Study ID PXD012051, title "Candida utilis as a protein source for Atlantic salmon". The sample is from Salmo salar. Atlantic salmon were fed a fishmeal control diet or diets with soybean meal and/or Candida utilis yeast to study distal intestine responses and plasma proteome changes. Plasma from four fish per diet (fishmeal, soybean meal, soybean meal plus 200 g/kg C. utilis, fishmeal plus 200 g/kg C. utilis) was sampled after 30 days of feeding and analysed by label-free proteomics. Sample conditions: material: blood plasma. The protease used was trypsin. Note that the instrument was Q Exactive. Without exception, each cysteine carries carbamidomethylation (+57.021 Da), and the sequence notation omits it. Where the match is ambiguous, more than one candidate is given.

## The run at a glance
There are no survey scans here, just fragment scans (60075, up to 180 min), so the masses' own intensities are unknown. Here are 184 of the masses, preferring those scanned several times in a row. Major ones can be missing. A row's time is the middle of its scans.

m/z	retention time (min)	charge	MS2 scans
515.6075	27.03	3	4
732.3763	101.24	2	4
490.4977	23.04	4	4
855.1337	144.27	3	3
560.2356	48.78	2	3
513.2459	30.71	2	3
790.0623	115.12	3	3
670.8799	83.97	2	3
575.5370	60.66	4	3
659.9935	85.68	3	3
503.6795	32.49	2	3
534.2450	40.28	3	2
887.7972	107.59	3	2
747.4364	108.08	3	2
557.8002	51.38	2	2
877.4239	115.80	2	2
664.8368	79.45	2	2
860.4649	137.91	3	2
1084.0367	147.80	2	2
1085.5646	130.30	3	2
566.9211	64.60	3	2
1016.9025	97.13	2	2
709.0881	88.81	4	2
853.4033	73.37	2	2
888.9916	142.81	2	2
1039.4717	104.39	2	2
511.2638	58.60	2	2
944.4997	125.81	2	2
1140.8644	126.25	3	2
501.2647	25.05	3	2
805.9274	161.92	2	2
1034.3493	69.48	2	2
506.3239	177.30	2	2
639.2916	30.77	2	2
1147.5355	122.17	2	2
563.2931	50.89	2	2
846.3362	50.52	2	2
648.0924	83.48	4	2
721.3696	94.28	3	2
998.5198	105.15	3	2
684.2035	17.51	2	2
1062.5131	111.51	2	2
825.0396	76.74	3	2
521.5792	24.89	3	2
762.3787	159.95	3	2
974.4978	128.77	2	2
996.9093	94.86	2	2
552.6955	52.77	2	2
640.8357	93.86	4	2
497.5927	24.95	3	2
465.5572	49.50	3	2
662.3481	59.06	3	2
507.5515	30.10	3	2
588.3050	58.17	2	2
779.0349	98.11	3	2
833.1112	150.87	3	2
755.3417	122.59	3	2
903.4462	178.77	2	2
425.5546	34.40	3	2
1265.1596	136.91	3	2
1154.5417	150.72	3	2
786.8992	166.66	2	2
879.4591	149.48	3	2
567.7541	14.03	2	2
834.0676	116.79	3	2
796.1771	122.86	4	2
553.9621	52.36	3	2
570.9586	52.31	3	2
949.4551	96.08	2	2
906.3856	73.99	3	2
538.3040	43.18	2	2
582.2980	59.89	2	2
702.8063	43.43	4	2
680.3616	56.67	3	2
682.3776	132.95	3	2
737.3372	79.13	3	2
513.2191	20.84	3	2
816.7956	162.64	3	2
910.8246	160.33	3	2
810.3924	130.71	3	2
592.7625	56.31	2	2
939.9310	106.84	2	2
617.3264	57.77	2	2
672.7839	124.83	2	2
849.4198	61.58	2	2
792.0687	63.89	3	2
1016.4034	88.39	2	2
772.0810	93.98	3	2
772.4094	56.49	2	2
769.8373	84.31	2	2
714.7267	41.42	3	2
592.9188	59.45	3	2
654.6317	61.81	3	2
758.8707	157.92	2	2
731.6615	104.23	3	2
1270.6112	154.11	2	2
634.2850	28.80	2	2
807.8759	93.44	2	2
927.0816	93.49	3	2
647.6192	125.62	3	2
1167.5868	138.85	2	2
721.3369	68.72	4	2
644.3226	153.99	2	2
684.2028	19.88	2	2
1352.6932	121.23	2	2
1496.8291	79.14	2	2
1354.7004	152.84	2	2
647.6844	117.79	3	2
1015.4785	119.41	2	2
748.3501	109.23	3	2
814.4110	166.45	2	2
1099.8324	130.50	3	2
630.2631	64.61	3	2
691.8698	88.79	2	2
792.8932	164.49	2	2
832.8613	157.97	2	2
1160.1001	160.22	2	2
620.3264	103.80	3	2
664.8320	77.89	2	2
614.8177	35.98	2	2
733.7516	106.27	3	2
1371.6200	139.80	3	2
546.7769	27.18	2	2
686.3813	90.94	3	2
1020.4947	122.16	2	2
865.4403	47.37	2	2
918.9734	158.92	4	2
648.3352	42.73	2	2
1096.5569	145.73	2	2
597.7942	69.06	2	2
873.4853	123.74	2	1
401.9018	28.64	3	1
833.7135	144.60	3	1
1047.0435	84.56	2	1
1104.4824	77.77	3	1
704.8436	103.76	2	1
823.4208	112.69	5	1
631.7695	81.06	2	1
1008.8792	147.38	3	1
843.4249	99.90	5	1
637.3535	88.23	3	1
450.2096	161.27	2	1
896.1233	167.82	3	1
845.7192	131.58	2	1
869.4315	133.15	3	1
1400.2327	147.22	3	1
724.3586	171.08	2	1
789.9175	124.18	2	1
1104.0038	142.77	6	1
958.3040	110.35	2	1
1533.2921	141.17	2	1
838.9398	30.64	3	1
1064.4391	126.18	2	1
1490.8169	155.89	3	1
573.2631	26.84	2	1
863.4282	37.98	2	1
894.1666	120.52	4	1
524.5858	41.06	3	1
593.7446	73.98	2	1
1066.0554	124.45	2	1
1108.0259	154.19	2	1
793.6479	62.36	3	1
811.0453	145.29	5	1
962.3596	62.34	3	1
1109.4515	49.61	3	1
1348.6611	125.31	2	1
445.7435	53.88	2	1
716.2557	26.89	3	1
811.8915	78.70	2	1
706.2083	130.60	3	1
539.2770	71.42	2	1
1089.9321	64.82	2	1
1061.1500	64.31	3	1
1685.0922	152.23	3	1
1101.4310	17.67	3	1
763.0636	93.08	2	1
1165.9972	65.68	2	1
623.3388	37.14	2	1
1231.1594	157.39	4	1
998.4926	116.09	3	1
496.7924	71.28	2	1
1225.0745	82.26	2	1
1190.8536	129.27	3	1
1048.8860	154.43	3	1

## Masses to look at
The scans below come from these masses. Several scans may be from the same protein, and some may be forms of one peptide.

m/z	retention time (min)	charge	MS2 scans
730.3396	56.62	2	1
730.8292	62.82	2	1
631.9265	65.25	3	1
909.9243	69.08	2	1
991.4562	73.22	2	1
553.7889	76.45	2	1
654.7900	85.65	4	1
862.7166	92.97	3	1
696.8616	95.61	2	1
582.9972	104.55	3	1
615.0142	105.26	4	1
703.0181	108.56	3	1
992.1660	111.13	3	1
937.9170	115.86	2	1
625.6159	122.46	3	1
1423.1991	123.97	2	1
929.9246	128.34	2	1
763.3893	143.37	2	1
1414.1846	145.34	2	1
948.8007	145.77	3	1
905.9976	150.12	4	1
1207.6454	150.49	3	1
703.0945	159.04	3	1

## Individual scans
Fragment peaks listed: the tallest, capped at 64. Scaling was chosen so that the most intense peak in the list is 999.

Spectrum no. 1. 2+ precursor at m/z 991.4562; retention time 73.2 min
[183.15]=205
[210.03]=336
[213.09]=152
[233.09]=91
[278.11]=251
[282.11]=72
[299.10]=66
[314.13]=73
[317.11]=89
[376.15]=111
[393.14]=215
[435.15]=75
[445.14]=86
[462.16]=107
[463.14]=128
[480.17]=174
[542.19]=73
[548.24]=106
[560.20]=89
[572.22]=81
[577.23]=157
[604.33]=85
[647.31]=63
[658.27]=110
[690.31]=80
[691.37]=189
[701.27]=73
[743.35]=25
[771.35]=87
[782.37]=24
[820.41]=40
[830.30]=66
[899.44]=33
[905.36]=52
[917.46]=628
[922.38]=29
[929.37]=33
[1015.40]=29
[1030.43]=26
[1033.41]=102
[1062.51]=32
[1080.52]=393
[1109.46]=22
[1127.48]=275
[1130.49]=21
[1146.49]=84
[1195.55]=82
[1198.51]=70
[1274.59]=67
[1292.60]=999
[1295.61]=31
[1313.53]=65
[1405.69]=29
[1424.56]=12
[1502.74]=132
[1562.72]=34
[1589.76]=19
Ranking:
* YNDSPIPDYPESSEQLK	firm, 99%
Peak identities:
213.09	internal-PD
278.11	b2
299.10	internal-NDS-H2O
314.13	internal-PES
317.11	internal-NDS
376.15	internal-PDY
393.14	b3
462.16	b4-H2O
463.14	b4-NH3
480.17	b4
560.20	b5-NH3
577.23	b5
604.33	y5
658.27	internal-PESSEQ
690.31	b6
691.37	y6
743.35	y13-NH3(2+)
820.41	y7
899.44	y8-H2O
917.46	y8
1062.51	y9-H2O
1080.52	y9
1195.55	y10
1274.59	y11-H2O
1292.60	y11
1405.69	y12
1502.74	y13
1589.76	y14

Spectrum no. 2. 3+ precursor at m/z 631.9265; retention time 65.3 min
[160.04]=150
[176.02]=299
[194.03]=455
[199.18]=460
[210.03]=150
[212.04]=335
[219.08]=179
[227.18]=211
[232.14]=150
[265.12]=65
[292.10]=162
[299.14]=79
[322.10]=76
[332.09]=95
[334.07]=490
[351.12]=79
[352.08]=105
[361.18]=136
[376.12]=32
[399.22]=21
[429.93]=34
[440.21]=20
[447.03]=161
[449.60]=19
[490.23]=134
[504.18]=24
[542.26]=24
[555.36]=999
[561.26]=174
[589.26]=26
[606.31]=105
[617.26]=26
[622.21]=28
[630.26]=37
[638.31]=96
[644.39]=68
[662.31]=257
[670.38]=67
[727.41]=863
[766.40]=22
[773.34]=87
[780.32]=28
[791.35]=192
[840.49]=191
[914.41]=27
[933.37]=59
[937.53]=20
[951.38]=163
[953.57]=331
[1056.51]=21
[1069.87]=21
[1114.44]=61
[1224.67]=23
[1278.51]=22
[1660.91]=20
Ranking:
* MEDAGIYYCETAEEGR	firm, 99%
Peak identities:
232.14	y2
361.18	y3
376.12	b3
490.23	y4
504.18	b5
561.26	y5
589.26	a6
617.26	b6
662.31	y6
773.34	y7-H2O
780.32	b7
791.35	y7
933.37	y8-H2O
951.38	y8
1114.44	y9

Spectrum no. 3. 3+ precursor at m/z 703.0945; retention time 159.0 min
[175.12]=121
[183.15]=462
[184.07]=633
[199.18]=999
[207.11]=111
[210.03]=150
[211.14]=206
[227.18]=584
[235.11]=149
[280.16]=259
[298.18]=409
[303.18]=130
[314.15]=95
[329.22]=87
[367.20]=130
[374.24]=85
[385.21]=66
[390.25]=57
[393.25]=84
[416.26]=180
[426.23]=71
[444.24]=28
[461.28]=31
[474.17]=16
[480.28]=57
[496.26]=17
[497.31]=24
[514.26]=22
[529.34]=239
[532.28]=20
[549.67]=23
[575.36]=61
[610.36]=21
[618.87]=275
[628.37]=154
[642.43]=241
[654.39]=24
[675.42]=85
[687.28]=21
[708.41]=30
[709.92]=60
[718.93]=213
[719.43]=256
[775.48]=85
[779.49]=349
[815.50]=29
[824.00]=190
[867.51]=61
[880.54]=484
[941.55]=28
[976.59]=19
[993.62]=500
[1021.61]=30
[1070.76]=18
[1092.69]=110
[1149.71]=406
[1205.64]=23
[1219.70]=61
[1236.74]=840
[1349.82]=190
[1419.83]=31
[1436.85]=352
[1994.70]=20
Ranking:
* LLFSPISISGVLTHLLLGAR	firm, 99%
Peak identities:
175.12	y1
183.15	internal-PI-CO
199.18	a2
207.11	internal-FS-CO
211.14	internal-PI
227.18	b2
235.11	internal-FS
280.16	internal-SPI-H2O
298.18	internal-SPI
303.18	y3
374.24	b3
385.21	internal-SPIS
390.25	y7(2+)
416.26	y4
461.28	b4
497.31	y9(2+)
529.34	y5
575.36	y11(2+)
610.36	y12-NH3(2+)
618.87	y12(2+)
642.43	y6
675.42	y13(2+)
709.92	y14-H2O(2+)
718.93	y14(2+)
719.43	y14(2+)+i
775.48	y15(2+)
779.49	y7
824.00	y16(2+)
867.51	y17(2+)
880.54	y8
976.59	y9-NH3
993.62	y9
1092.69	y10
1149.71	y11
1219.70	y12-NH3
1236.74	y12
1349.82	y13
1419.83	y14-NH3
1436.85	y14

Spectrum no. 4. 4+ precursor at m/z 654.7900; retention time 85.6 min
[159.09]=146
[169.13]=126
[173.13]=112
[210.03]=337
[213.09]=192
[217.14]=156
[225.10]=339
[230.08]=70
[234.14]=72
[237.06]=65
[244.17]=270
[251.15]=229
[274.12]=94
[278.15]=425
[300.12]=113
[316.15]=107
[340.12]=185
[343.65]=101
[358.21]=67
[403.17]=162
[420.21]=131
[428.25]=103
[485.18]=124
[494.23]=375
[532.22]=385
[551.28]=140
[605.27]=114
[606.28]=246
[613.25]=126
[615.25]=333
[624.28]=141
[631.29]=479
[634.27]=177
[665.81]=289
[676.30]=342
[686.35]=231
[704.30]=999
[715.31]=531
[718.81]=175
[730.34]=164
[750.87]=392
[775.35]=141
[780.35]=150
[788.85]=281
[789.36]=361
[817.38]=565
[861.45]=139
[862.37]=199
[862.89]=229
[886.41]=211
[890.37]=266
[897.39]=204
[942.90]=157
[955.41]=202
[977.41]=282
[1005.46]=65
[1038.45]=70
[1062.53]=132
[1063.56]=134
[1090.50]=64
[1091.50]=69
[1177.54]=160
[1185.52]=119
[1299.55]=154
Ranking:
* RDMETALCLSHDFFCVHSEMK at M+3	firm, 99%
Peak identities:
225.10	internal-SH
274.12	internal-LC
278.15	y2
316.15	y5(2+)
340.12	internal-SHD
343.65	b6-H2O(2+)
403.17	b3
485.18	internal-HSEM
494.23	y4
532.22	b4
615.25	b5-H2O
631.29	y5
676.30	a6
704.30	b6
715.31	b12(2+)
718.81	y11(2+)
730.34	y6
788.85	b13(2+)
817.38	b7
862.37	b14(2+)
890.37	y7
955.41	y15(2+)
977.41	b8
1090.50	b9
1091.50	b9+i
1177.54	b10
1299.55	y10

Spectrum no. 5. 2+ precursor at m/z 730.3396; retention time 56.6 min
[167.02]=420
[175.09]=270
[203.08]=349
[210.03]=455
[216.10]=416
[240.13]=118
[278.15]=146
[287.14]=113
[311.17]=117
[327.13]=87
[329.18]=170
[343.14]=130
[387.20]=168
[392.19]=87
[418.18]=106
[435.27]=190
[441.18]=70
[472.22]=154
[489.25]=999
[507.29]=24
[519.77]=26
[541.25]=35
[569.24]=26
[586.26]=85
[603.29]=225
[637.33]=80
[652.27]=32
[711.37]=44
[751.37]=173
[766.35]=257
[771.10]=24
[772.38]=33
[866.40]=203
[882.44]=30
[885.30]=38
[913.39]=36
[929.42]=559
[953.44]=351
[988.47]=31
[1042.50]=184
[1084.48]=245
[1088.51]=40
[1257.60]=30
Ranking:
* MASQIYYNPNMK	firm, 99%
Peak identities:
175.09	a2
203.08	b2
216.10	internal-SQ
278.15	y2
287.14	internal-ASQ
311.17	internal-SQI-H2O
327.13	internal-YY
329.18	internal-SQI
343.14	internal-PNM
392.19	y3
418.18	b4
441.18	internal-YYN
472.22	y4-NH3
489.25	y4
586.26	y5-NH3
603.29	y5
766.35	y6
929.42	y7
1042.50	y8
1257.60	y10

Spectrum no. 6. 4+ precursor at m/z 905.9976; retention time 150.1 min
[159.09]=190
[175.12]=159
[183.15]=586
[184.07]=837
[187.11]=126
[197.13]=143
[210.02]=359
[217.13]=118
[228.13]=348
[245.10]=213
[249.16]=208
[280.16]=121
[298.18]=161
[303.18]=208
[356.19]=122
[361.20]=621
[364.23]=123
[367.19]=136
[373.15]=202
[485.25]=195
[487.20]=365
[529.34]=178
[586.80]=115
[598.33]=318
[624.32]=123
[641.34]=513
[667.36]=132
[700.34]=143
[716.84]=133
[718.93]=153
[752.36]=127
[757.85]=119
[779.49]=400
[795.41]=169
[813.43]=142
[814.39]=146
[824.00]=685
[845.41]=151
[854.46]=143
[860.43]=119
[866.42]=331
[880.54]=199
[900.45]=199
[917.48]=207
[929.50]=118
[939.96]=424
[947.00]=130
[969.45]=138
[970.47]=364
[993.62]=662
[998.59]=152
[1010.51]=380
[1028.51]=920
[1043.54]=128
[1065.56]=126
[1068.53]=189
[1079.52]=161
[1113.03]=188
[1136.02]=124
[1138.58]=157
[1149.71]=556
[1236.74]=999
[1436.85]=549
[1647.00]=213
Compared with scan 3, this peptide measures about 1513.70 Da heavier. Shared peaks include that scan's y7, y8, y9, y11, y12, y14, y14(2+) and y16(2+).
Ranking:
* LYAHLSQSQPM[+15.9949]QNLLFSPISISGVLTHLLLGAR	good, 95%
Peak identities:
175.12	y1
228.13	internal-NL
245.10	internal-PM[+15.9949]
249.16	a2
280.16	internal-SPI-H2O
298.18	internal-SPI
303.18	y3
356.19	internal-QNL
364.23	internal-HLL
373.15	internal-QPM[+15.9949]
485.25	b4
487.20	internal-PM[+15.9949]QN
529.34	y5
598.33	b5
667.36	b6-H2O
718.93	y14(2+)
757.85	b13(2+)
779.49	y7
795.41	b7-H2O
813.43	b7
814.39	b14(2+)
824.00	y16(2+)
880.54	y8
900.45	b8
993.62	y9
1010.51	b9-H2O
1028.51	b9
1149.71	y11
1236.74	y12
1436.85	y14
1647.00	y16

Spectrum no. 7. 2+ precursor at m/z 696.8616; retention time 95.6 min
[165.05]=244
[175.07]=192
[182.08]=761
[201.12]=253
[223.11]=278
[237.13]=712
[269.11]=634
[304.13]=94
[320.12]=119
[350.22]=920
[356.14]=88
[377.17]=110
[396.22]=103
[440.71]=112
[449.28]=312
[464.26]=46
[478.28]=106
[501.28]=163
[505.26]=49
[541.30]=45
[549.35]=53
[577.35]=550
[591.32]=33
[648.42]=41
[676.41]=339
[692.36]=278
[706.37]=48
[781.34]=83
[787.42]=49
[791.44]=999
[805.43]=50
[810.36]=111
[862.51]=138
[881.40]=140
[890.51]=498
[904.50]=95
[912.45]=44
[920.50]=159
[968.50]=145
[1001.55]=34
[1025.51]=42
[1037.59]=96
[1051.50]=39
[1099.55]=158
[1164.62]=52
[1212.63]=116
Ranking:
* VHIVQVDVFSSY	firm, 99%
Peak identities:
175.07	internal-SS
182.08	y1
237.13	b2
269.11	y2
350.22	b3
356.14	y3
396.22	b7(2+)
449.28	b4
478.28	internal-HIVQ
549.35	a5
577.35	b5
648.42	a6
676.41	b6
791.44	b7
862.51	a8
890.51	b8

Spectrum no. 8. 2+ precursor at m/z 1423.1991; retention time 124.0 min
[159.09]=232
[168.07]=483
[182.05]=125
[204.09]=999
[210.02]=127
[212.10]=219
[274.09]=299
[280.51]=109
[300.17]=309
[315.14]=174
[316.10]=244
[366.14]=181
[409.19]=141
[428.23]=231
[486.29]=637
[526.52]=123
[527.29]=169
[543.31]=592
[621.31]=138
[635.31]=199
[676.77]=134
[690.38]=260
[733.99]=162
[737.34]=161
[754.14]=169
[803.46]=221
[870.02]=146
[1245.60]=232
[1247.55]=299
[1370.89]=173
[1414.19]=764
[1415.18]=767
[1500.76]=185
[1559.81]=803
Ranking:
* QLNPAETGEMVDGDRLEWLFGPLEK at M+1	tentative, 60%
Peak identities:
159.09	imm(W)
486.29	y4
543.31	y5
635.31	b6-H2O
690.38	y6
737.34	b7-NH3
803.46	y7
1414.19	prec-NH3(2+)
1559.81	y13

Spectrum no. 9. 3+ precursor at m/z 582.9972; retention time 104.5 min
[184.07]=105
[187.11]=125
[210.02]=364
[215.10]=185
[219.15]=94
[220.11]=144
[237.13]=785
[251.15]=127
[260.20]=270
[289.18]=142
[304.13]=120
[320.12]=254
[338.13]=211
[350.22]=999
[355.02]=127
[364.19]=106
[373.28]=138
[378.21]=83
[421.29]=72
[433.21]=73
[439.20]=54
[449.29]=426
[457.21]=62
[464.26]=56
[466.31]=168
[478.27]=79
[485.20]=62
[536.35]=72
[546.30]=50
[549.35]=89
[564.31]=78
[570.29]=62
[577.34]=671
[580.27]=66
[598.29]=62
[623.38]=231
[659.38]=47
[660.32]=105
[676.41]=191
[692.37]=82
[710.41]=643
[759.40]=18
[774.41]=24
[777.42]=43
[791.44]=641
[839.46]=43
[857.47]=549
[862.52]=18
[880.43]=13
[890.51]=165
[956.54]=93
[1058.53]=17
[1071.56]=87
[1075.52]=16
Relative to scan 7, this peptide measures about 354.26 Da heavier. The peaks in common include scan 7's b2, b3, b4, b5, b6, b7 and b8. Moved by the same mass: scan 7's y2 to 623.38 (y5 here), y3 to 710.41 (y6 here).
Ranking:
* VHIVQVDVFSSYILK	firm, 99%
Peak identities:
187.11	internal-VD-CO
215.10	internal-VD
237.13	b2
251.15	internal-HI
260.20	y2
289.18	b5(2+)
320.12	internal-SSY-H2O
338.13	internal-SSY
350.22	b3
364.19	internal-SYI
373.28	y3
421.29	a4
449.29	b4
478.27	internal-HIVQ
485.20	internal-FSSY
549.35	a5
577.34	b5
623.38	y5
659.38	b6-NH3
676.41	b6
710.41	y6
774.41	b7-NH3
791.44	b7
839.46	y7-H2O
857.47	y7
890.51	b8
956.54	y8
1071.56	y9

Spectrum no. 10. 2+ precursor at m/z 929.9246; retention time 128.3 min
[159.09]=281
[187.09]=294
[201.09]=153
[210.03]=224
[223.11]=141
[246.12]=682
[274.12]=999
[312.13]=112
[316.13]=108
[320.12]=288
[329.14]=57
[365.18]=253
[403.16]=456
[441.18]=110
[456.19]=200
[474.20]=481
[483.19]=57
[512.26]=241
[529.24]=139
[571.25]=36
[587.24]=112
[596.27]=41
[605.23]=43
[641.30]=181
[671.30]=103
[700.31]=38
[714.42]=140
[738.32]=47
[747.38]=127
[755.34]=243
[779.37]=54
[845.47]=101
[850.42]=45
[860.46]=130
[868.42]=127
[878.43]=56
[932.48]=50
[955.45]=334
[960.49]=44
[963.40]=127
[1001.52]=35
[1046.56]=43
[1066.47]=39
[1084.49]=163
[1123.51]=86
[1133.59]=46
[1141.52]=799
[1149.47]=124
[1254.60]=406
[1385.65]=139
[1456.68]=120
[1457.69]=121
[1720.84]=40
Ranking:
* SWEAMLGESLNEFSMK	firm, 99%
Peak identities:
159.09	imm(W)
201.09	internal-EA
246.12	a2
274.12	b2
316.13	internal-WE
365.18	y3
403.16	b3
456.19	b4-H2O
474.20	b4
587.24	b5-H2O
605.23	b5
641.30	y5
700.31	b6-H2O
738.32	y6-NH3
755.34	y6
850.42	y7-H2O
868.42	y7
955.45	y8
1066.47	y9-H2O
1084.49	y9
1123.51	y10-H2O
1141.52	y10
1254.60	y11
1385.65	y12
1456.68	y13
1457.69	y13+i

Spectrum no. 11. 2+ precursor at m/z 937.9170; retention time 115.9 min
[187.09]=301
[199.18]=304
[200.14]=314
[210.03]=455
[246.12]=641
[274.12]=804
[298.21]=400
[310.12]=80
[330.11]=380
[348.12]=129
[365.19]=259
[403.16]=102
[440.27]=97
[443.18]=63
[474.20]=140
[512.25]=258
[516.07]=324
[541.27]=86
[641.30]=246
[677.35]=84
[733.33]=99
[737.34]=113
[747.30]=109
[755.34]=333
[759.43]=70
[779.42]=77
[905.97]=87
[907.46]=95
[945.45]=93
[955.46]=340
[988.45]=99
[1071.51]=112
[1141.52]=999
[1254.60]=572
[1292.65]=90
Compared with scan 10, this peptide measures about 15.98 Da heavier. Recurring here: scan 10's b3, b4, y3, y5, y6, y8, y10 and y11.
Ranking:
* SWEAM[+15.9949]LGESLNEFSMK	firm, 99%
Peak identities:
246.12	a2
274.12	b2
330.11	internal-EAM[+15.9949]-H2O
348.12	internal-EAM[+15.9949]
365.19	y3
403.16	b3
474.20	b4
512.25	y4
641.30	y5
755.34	y6
955.46	y8
1141.52	y10
1254.60	y11

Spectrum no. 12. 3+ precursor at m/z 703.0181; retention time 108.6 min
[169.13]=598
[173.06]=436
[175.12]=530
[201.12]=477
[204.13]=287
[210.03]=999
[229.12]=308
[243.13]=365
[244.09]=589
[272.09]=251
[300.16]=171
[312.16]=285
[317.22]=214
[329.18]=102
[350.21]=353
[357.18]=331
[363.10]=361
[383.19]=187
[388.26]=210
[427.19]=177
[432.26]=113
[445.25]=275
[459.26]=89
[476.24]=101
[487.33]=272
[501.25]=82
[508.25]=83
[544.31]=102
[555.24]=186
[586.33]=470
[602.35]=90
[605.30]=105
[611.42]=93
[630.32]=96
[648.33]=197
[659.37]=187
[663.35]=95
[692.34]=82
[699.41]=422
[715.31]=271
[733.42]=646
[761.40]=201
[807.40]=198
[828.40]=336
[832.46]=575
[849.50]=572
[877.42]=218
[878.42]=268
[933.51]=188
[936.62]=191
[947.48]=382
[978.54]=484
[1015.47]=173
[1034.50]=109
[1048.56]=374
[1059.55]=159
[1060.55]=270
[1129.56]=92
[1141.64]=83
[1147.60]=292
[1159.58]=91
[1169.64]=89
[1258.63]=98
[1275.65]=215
Ranking:
* SCDIELLQSLDALTDREK at M+1	good, 90%
Peak identities:
363.10	b3
432.26	y3
630.32	y5-H2O
648.33	y5
832.46	y7
947.48	y8
1060.55	y9
1129.56	y10-H2O
1147.60	y10
1159.58	b10
1258.63	y11-NH3
1275.65	y11

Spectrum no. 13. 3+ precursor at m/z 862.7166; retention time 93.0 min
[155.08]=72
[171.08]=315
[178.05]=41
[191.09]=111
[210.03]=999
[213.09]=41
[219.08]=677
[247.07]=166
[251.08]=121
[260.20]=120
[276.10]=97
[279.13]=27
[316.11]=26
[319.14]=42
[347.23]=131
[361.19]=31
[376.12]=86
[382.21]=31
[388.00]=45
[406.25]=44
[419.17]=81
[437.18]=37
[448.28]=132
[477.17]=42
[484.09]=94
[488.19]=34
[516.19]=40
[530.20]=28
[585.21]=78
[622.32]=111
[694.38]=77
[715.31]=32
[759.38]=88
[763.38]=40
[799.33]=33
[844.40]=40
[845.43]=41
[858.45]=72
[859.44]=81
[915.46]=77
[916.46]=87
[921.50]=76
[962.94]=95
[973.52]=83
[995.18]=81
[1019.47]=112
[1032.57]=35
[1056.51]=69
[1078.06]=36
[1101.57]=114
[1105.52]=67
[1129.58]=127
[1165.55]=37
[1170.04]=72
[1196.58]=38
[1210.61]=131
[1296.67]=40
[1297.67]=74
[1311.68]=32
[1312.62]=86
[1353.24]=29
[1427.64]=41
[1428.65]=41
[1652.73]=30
Ranking:
* DMETALCLSHDFFCVHSEMKK at M+1	firm, 99%
Peak identities:
219.08	a2
247.07	b2
376.12	b3
406.25	y3
477.17	b4
530.20	b5-H2O
622.32	y5
759.38	y6
858.45	y7
962.94	y15(2+)
1019.47	y16(2+)
1105.52	y18(2+)
1165.55	y9
1170.04	y19(2+)
1312.62	y10
1427.64	y11
1428.65	y11+i

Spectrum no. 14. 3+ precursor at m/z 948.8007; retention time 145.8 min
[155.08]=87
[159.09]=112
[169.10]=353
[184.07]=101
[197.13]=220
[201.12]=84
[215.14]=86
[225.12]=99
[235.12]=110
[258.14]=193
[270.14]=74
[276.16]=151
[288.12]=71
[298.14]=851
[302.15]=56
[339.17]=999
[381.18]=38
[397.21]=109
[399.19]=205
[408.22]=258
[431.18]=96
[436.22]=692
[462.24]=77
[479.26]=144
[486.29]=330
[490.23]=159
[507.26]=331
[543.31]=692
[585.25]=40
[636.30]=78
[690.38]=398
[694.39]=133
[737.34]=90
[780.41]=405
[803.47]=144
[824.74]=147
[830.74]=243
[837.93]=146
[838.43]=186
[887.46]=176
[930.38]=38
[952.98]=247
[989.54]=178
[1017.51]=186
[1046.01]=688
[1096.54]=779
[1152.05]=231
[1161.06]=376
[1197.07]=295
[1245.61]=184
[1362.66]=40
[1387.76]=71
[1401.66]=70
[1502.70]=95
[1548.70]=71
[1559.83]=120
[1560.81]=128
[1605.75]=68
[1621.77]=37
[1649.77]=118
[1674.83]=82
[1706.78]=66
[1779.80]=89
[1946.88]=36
Ranking:
* QLNPAETGEMVDGDRLEWLFGPLEK	firm, 99%
Peak identities:
155.08	internal-GP
159.09	imm(W)
169.10	internal-PA
225.12	b2-NH3
258.14	y2-H2O
276.16	y2
288.12	internal-ETG
298.14	internal-PAE
339.17	b3-NH3
397.21	internal-GPLE
399.19	internal-PAET
436.22	b4-NH3
486.29	y4
507.26	b5-NH3
543.31	y5
585.25	internal-PAETGE
636.30	b6-NH3
690.38	y6
694.39	y11(2+)
737.34	b7-NH3
780.41	y13(2+)
803.47	y7
837.93	y14(2+)
838.43	y14(2+)+i
887.46	y15(2+)
952.98	y16(2+)
989.54	y8
1017.51	y17(2+)
1046.01	y18(2+)
1096.54	y19(2+)
1152.05	y20-H2O(2+)
1161.06	y20(2+)
1387.76	y11
1559.83	y13
1674.83	y14

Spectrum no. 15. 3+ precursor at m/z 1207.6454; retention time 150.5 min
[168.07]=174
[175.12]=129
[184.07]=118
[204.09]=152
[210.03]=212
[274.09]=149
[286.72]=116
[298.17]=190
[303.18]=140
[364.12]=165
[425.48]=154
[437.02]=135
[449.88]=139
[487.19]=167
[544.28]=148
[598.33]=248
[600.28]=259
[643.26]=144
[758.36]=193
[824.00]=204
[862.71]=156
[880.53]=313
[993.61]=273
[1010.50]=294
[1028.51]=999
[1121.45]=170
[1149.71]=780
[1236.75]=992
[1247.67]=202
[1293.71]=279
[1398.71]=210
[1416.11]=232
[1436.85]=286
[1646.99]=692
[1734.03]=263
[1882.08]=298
The same neutral mass as scan 6, in a different charge state and at about the same time. The peaks in common include that scan's b9, y1, y3, y8, y11, y14, y16 and y16(2+).
Ranking:
* LYAHLSQSQPM[+15.9949]QNLLFSPISISGVLTHLLLGAR	good, 85%
Peak identities:
175.12	y1
298.17	internal-SPI
303.18	y3
598.33	b5
824.00	y16(2+)
880.53	y8
1010.50	b9-H2O
1028.51	b9
1149.71	y11
1436.85	y14
1646.99	y16
1734.03	y17

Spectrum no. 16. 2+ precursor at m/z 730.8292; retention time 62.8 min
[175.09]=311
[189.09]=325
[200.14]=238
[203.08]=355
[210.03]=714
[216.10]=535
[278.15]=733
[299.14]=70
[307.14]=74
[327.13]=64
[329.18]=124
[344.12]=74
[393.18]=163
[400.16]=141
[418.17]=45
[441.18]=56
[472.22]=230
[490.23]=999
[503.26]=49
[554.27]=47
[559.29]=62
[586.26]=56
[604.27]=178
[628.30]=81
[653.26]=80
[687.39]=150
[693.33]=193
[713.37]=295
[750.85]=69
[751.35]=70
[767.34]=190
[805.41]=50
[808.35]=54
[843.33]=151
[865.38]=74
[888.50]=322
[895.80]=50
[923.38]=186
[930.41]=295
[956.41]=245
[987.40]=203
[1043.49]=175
Against scan 5, the neutral mass is about 0.98 Da heavier. The peaks in common include scan 5's b2, b4 and y2. Moved by the same mass: that scan's y3 to 393.18, y4 to 490.23, y5 to 604.27, y6 to 767.34, y7 to 930.41.
Ranking:
* MASQIYYNPN[+0.9840]MK	firm, 99%
Peak identities:
175.09	a2
203.08	b2
216.10	internal-SQ
278.15	y2
327.13	internal-NPN[+0.9840]
329.18	internal-SQI
344.12	internal-PN[+0.9840]M
393.18	y3
400.16	b4-H2O
418.17	b4
472.22	y4-H2O
490.23	y4
604.27	y5
767.34	y6
930.41	y7
1043.49	y8

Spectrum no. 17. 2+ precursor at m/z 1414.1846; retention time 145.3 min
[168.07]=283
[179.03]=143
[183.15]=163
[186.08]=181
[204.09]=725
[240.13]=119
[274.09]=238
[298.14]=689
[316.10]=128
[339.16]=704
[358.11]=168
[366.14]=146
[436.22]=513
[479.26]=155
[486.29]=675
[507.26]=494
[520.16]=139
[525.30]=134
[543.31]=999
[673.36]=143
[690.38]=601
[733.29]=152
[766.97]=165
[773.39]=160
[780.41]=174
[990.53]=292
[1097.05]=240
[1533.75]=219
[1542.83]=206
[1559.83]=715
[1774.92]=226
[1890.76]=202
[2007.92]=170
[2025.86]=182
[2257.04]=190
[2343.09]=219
Compared with scan 14, the neutral mass is about 17.03 Da lighter. Shared peaks include scan 14's y4, y5, y6, y13 and y13(2+).
Ranking:
* [-17.0265]-QLNPAETGEMVDGDRLEWLFGPLEK	good, 90%
Peak identities:
298.14	internal-PAE
339.16	b3
436.22	b4
479.26	a5
486.29	y4
507.26	b5
525.30	y5-H2O
543.31	y5
690.38	y6
780.41	y13(2+)
1559.83	y13

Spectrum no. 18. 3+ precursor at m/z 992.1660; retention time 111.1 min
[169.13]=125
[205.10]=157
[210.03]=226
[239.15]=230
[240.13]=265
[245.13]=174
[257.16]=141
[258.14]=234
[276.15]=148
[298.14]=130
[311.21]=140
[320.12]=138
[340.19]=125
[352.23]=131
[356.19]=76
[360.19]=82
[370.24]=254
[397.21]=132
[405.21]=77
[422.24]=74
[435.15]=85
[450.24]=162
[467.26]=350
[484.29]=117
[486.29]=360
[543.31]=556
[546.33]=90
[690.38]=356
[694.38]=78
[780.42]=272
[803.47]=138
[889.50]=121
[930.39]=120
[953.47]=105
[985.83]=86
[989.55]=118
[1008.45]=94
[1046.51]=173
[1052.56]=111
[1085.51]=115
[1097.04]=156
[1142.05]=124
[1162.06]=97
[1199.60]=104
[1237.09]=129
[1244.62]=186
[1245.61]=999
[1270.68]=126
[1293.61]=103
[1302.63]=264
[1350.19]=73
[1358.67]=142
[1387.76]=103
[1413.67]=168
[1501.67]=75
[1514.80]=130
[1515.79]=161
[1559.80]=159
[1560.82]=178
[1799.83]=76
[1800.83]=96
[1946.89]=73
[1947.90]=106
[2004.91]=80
Ranking:
* KQLNPAETGEMVDGDRLEWLFGPLEK at M+2	good, 90%
Peak identities:
205.10	internal-FG
239.15	b2-H2O
240.13	b2-NH3
257.16	b2
258.14	y2-H2O
276.15	y2
298.14	internal-PAE
340.19	internal-PLE
352.23	b3-H2O
356.19	internal-QLN
370.24	b3
397.21	internal-GPLE
467.26	b4-NH3
484.29	b4
486.29	y4
543.31	y5
690.38	y6
694.38	y11(2+)
780.42	y13(2+)
803.47	y7
985.83	prec-NH3(3+)
989.55	y8
1085.51	b19(2+)
1142.05	b20(2+)
1293.61	y23-NH3(2+)
1358.67	y24(2+)
1387.76	y11
1413.67	b13
1559.80	y13

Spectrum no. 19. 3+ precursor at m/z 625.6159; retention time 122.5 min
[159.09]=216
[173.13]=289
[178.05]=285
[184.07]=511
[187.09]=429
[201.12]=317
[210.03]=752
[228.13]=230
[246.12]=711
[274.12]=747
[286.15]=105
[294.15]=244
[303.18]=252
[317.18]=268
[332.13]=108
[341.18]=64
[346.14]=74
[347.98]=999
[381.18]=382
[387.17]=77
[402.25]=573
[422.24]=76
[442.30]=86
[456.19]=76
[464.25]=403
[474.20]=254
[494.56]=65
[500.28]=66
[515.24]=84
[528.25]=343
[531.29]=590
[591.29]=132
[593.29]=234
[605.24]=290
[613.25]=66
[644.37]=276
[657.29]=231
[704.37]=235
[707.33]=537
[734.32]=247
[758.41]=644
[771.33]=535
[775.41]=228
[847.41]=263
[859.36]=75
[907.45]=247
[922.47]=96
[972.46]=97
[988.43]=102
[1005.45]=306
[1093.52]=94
Relative to scan 10, the neutral mass is about 15.99 Da heavier. The peaks in common include scan 10's b2, b4 and b5. Moved by the same mass: that scan's y3 to 381.18, y5 to 657.29, y6 to 771.33.
Ranking:
* SWEAMLGESLNEFSM[+15.9949]K	firm, 99%
Peak identities:
159.09	imm(W)
246.12	a2
274.12	b2
294.15	y2
317.18	y3-CH4SO
332.13	internal-EAM
381.18	y3
387.17	internal-WEA
456.19	b4-H2O
464.25	y4-CH4SO
474.20	b4
528.25	y4
593.29	y5-CH4SO
605.24	b5
657.29	y5
707.33	y6-CH4SO
771.33	y6
907.45	y8-CH4SO

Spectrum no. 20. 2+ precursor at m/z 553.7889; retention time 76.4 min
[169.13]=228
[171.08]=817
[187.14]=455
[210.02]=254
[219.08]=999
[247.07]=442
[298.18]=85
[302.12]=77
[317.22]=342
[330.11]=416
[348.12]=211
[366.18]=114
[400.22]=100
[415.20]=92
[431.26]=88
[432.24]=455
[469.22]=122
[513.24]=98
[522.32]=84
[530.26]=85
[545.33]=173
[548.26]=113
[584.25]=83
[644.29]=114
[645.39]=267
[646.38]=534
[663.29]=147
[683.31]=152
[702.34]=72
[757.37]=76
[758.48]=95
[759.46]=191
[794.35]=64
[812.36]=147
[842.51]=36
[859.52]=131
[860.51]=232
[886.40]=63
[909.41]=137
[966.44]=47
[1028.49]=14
Ranking:
* DMTITLN[+0.9840]AVK	firm, 99%
Peak identities:
219.08	a2
247.07	b2
317.22	y3
330.11	b3-H2O
348.12	b3
432.24	y4
545.33	y5
646.38	y6
759.46	y7
860.51	y8

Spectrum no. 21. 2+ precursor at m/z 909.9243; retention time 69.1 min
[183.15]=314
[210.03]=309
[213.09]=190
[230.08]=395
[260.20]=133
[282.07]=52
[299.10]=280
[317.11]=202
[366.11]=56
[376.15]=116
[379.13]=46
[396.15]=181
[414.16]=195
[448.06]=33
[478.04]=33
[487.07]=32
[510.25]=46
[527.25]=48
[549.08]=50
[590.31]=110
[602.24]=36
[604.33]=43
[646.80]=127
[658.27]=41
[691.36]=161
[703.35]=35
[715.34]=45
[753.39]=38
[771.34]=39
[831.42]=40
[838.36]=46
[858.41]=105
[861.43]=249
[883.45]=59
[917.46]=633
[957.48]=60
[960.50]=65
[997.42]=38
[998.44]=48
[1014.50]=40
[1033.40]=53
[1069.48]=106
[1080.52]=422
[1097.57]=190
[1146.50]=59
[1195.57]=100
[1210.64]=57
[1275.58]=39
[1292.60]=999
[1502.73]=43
Compared with scan 1, the neutral mass is about 163.06 Da lighter. The peaks in common include scan 1's y5, y6, y8, y9, y11 and y13. Moved by the same mass: that scan's b3 to 230.08 (b2 here), b4 to 317.11 (b3 here), b5 to 414.16 (b4 here), b6 to 527.25 (b5 here).
Ranking:
* NDSPIPDYPESSEQLK	firm, 99%
Peak identities:
213.09	internal-PD
230.08	b2
260.20	y2
299.10	b3-H2O
317.11	b3
376.15	internal-PDY
396.15	b4-H2O
414.16	b4
527.25	b5
602.24	internal-PDYPE
604.33	y5
646.80	y11(2+)
691.36	y6
703.35	y12(2+)
917.46	y8
1080.52	y9
1275.58	y11-NH3
1292.60	y11
1502.73	y13

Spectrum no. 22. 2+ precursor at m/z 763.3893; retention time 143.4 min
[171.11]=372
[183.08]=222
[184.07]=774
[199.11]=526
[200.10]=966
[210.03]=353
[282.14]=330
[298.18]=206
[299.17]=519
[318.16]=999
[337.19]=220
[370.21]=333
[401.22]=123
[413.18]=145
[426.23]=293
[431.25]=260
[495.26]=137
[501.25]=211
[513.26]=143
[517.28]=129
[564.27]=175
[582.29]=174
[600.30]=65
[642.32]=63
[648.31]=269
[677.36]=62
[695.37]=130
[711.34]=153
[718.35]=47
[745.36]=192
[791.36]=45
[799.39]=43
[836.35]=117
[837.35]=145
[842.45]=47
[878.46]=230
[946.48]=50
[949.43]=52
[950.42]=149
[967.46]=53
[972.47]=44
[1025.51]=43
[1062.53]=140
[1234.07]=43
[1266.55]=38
Ranking:
* AQVAMFPLSGASSLF	good, 90%
Peak identities:
183.08	b2-NH3
200.10	b2
282.14	b3-NH3
298.18	internal-PLS
299.17	b3
370.21	b4
426.23	internal-PLSGA
501.25	b5
513.26	internal-PLSGAS
648.31	b6
745.36	b7
878.46	y9

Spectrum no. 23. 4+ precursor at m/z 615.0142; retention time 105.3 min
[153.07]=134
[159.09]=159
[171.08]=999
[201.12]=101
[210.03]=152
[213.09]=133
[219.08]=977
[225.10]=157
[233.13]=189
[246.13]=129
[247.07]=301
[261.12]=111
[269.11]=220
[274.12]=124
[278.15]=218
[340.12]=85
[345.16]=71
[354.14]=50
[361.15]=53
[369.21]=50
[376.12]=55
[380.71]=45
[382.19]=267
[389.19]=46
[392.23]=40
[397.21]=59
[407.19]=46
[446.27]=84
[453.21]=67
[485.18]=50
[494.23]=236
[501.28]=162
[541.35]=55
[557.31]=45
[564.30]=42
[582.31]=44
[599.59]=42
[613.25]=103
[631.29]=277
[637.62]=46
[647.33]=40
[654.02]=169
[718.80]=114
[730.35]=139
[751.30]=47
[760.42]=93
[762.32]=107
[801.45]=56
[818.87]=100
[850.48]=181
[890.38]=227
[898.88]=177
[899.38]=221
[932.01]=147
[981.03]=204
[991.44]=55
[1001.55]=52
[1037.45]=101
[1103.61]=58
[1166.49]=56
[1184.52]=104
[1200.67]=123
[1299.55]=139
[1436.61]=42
Ranking:
* DMETALCLSHDFFCVHSEMK	firm, 99%
Peak identities:
201.12	internal-LS
219.08	a2
225.10	internal-SH
246.13	internal-LC-CO
247.07	b2
261.12	y2-NH3
274.12	internal-LC
278.15	y2
340.12	internal-SHD
345.16	internal-ALC
354.14	internal-HSE
361.15	internal-CLS
376.12	b3
389.19	y3-H2O
407.19	y3
453.21	internal-LSHD
485.18	internal-HSEM
494.23	y4
599.59	y14(3+)
631.29	y5
718.80	y11(2+)
730.35	y6
762.32	y12(2+)
818.87	y13(2+)
890.38	y7
898.88	y14(2+)
899.38	y14(2+)+i
1037.45	y8
1184.52	y9
1299.55	y10
1436.61	y11

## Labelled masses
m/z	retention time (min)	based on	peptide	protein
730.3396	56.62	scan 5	MASQIYYNPNMK	Plasma protease C1 inhibitor isoform X1 (A0ABM3F5N5)
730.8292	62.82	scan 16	MASQIYYNPN[+0.9840]MK	Plasma protease C1 inhibitor isoform X1 (A0ABM3F5N5)
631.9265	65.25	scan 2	MEDAGIYYCETAEEGR	Plasma protease C1 inhibitor isoform X1 (A0ABM3F5N5)
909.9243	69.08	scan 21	NDSPIPDYPESSEQLK	Plasma protease C1 inhibitor isoform X1 (A0ABM3F5N5)
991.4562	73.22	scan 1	YNDSPIPDYPESSEQLK	Plasma protease C1 inhibitor isoform X1 (A0ABM3F5N5)
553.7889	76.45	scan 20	DMTITLN[+0.9840]AVK	Plasma protease C1 inhibitor isoform X1 (A0ABM3F5N5)
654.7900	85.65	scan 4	RDMETALCLSHDFFCVHSEMK at M+3	Plasma protease C1 inhibitor isoform X1 (A0ABM3F5N5)
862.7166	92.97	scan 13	DMETALCLSHDFFCVHSEMKK at M+1	Plasma protease C1 inhibitor isoform X1 (A0ABM3F5N5)
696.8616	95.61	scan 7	VHIVQVDVFSSY	Plasma protease C1 inhibitor isoform X1 (A0ABM3F5N5)
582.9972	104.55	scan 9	VHIVQVDVFSSYILK	Plasma protease C1 inhibitor isoform X1 (A0ABM3F5N5)
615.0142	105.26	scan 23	DMETALCLSHDFFCVHSEMK	Plasma protease C1 inhibitor isoform X1 (A0ABM3F5N5)
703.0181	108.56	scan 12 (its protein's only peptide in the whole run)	SCDIELLQSLDALTDREK at M+1	TPMT (rests on one peptide)
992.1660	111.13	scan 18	KQLNPAETGEMVDGDRLEWLFGPLEK at M+2	Plasma protease C1 inhibitor isoform X1 (A0ABM3F5N5)
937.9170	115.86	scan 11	SWEAM[+15.9949]LGESLNEFSMK	Plasma protease C1 inhibitor isoform X1 (A0ABM3F5N5)
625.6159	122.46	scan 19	SWEAMLGESLNEFSM[+15.9949]K	Plasma protease C1 inhibitor isoform X1 (A0ABM3F5N5)
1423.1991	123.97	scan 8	QLNPAETGEMVDGDRLEWLFGPLEK at M+1 (uncertain)	Plasma protease C1 inhibitor isoform X1 (A0ABM3F5N5), if the peptide is right
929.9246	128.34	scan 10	SWEAMLGESLNEFSMK	Plasma protease C1 inhibitor isoform X1 (A0ABM3F5N5)
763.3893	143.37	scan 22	AQVAMFPLSGASSLF	Plasma protease C1 inhibitor isoform X1 (A0ABM3F5N5)
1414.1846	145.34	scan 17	[-17.0265]-QLNPAETGEMVDGDRLEWLFGPLEK	Plasma protease C1 inhibitor isoform X1 (A0ABM3F5N5)
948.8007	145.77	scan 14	QLNPAETGEMVDGDRLEWLFGPLEK	Plasma protease C1 inhibitor isoform X1 (A0ABM3F5N5)
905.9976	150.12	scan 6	LYAHLSQSQPM[+15.9949]QNLLFSPISISGVLTHLLLGAR	Plasma protease C1 inhibitor isoform X1 (A0ABM3F5N5)
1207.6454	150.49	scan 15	LYAHLSQSQPM[+15.9949]QNLLFSPISISGVLTHLLLGAR	Plasma protease C1 inhibitor isoform X1 (A0ABM3F5N5)
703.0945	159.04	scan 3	LLFSPISISGVLTHLLLGAR	Plasma protease C1 inhibitor isoform X1 (A0ABM3F5N5)

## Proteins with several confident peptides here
- Scans 1, 2, 3, 4, 5, 6, 7, 9, 10, 11, 13, 14, 15, 16, 17, 18, 19, 20, 21, 22 and 23: 16 peptides of Plasma protease C1 inhibitor isoform X1 (LOC106609962, A0ABM3F5N5). These scans cover residues 56-72, 107-121, 157-208, 248-296, 301-322, 333-344 and 455-469 of its 612 residues. Scan 8 may belong here too.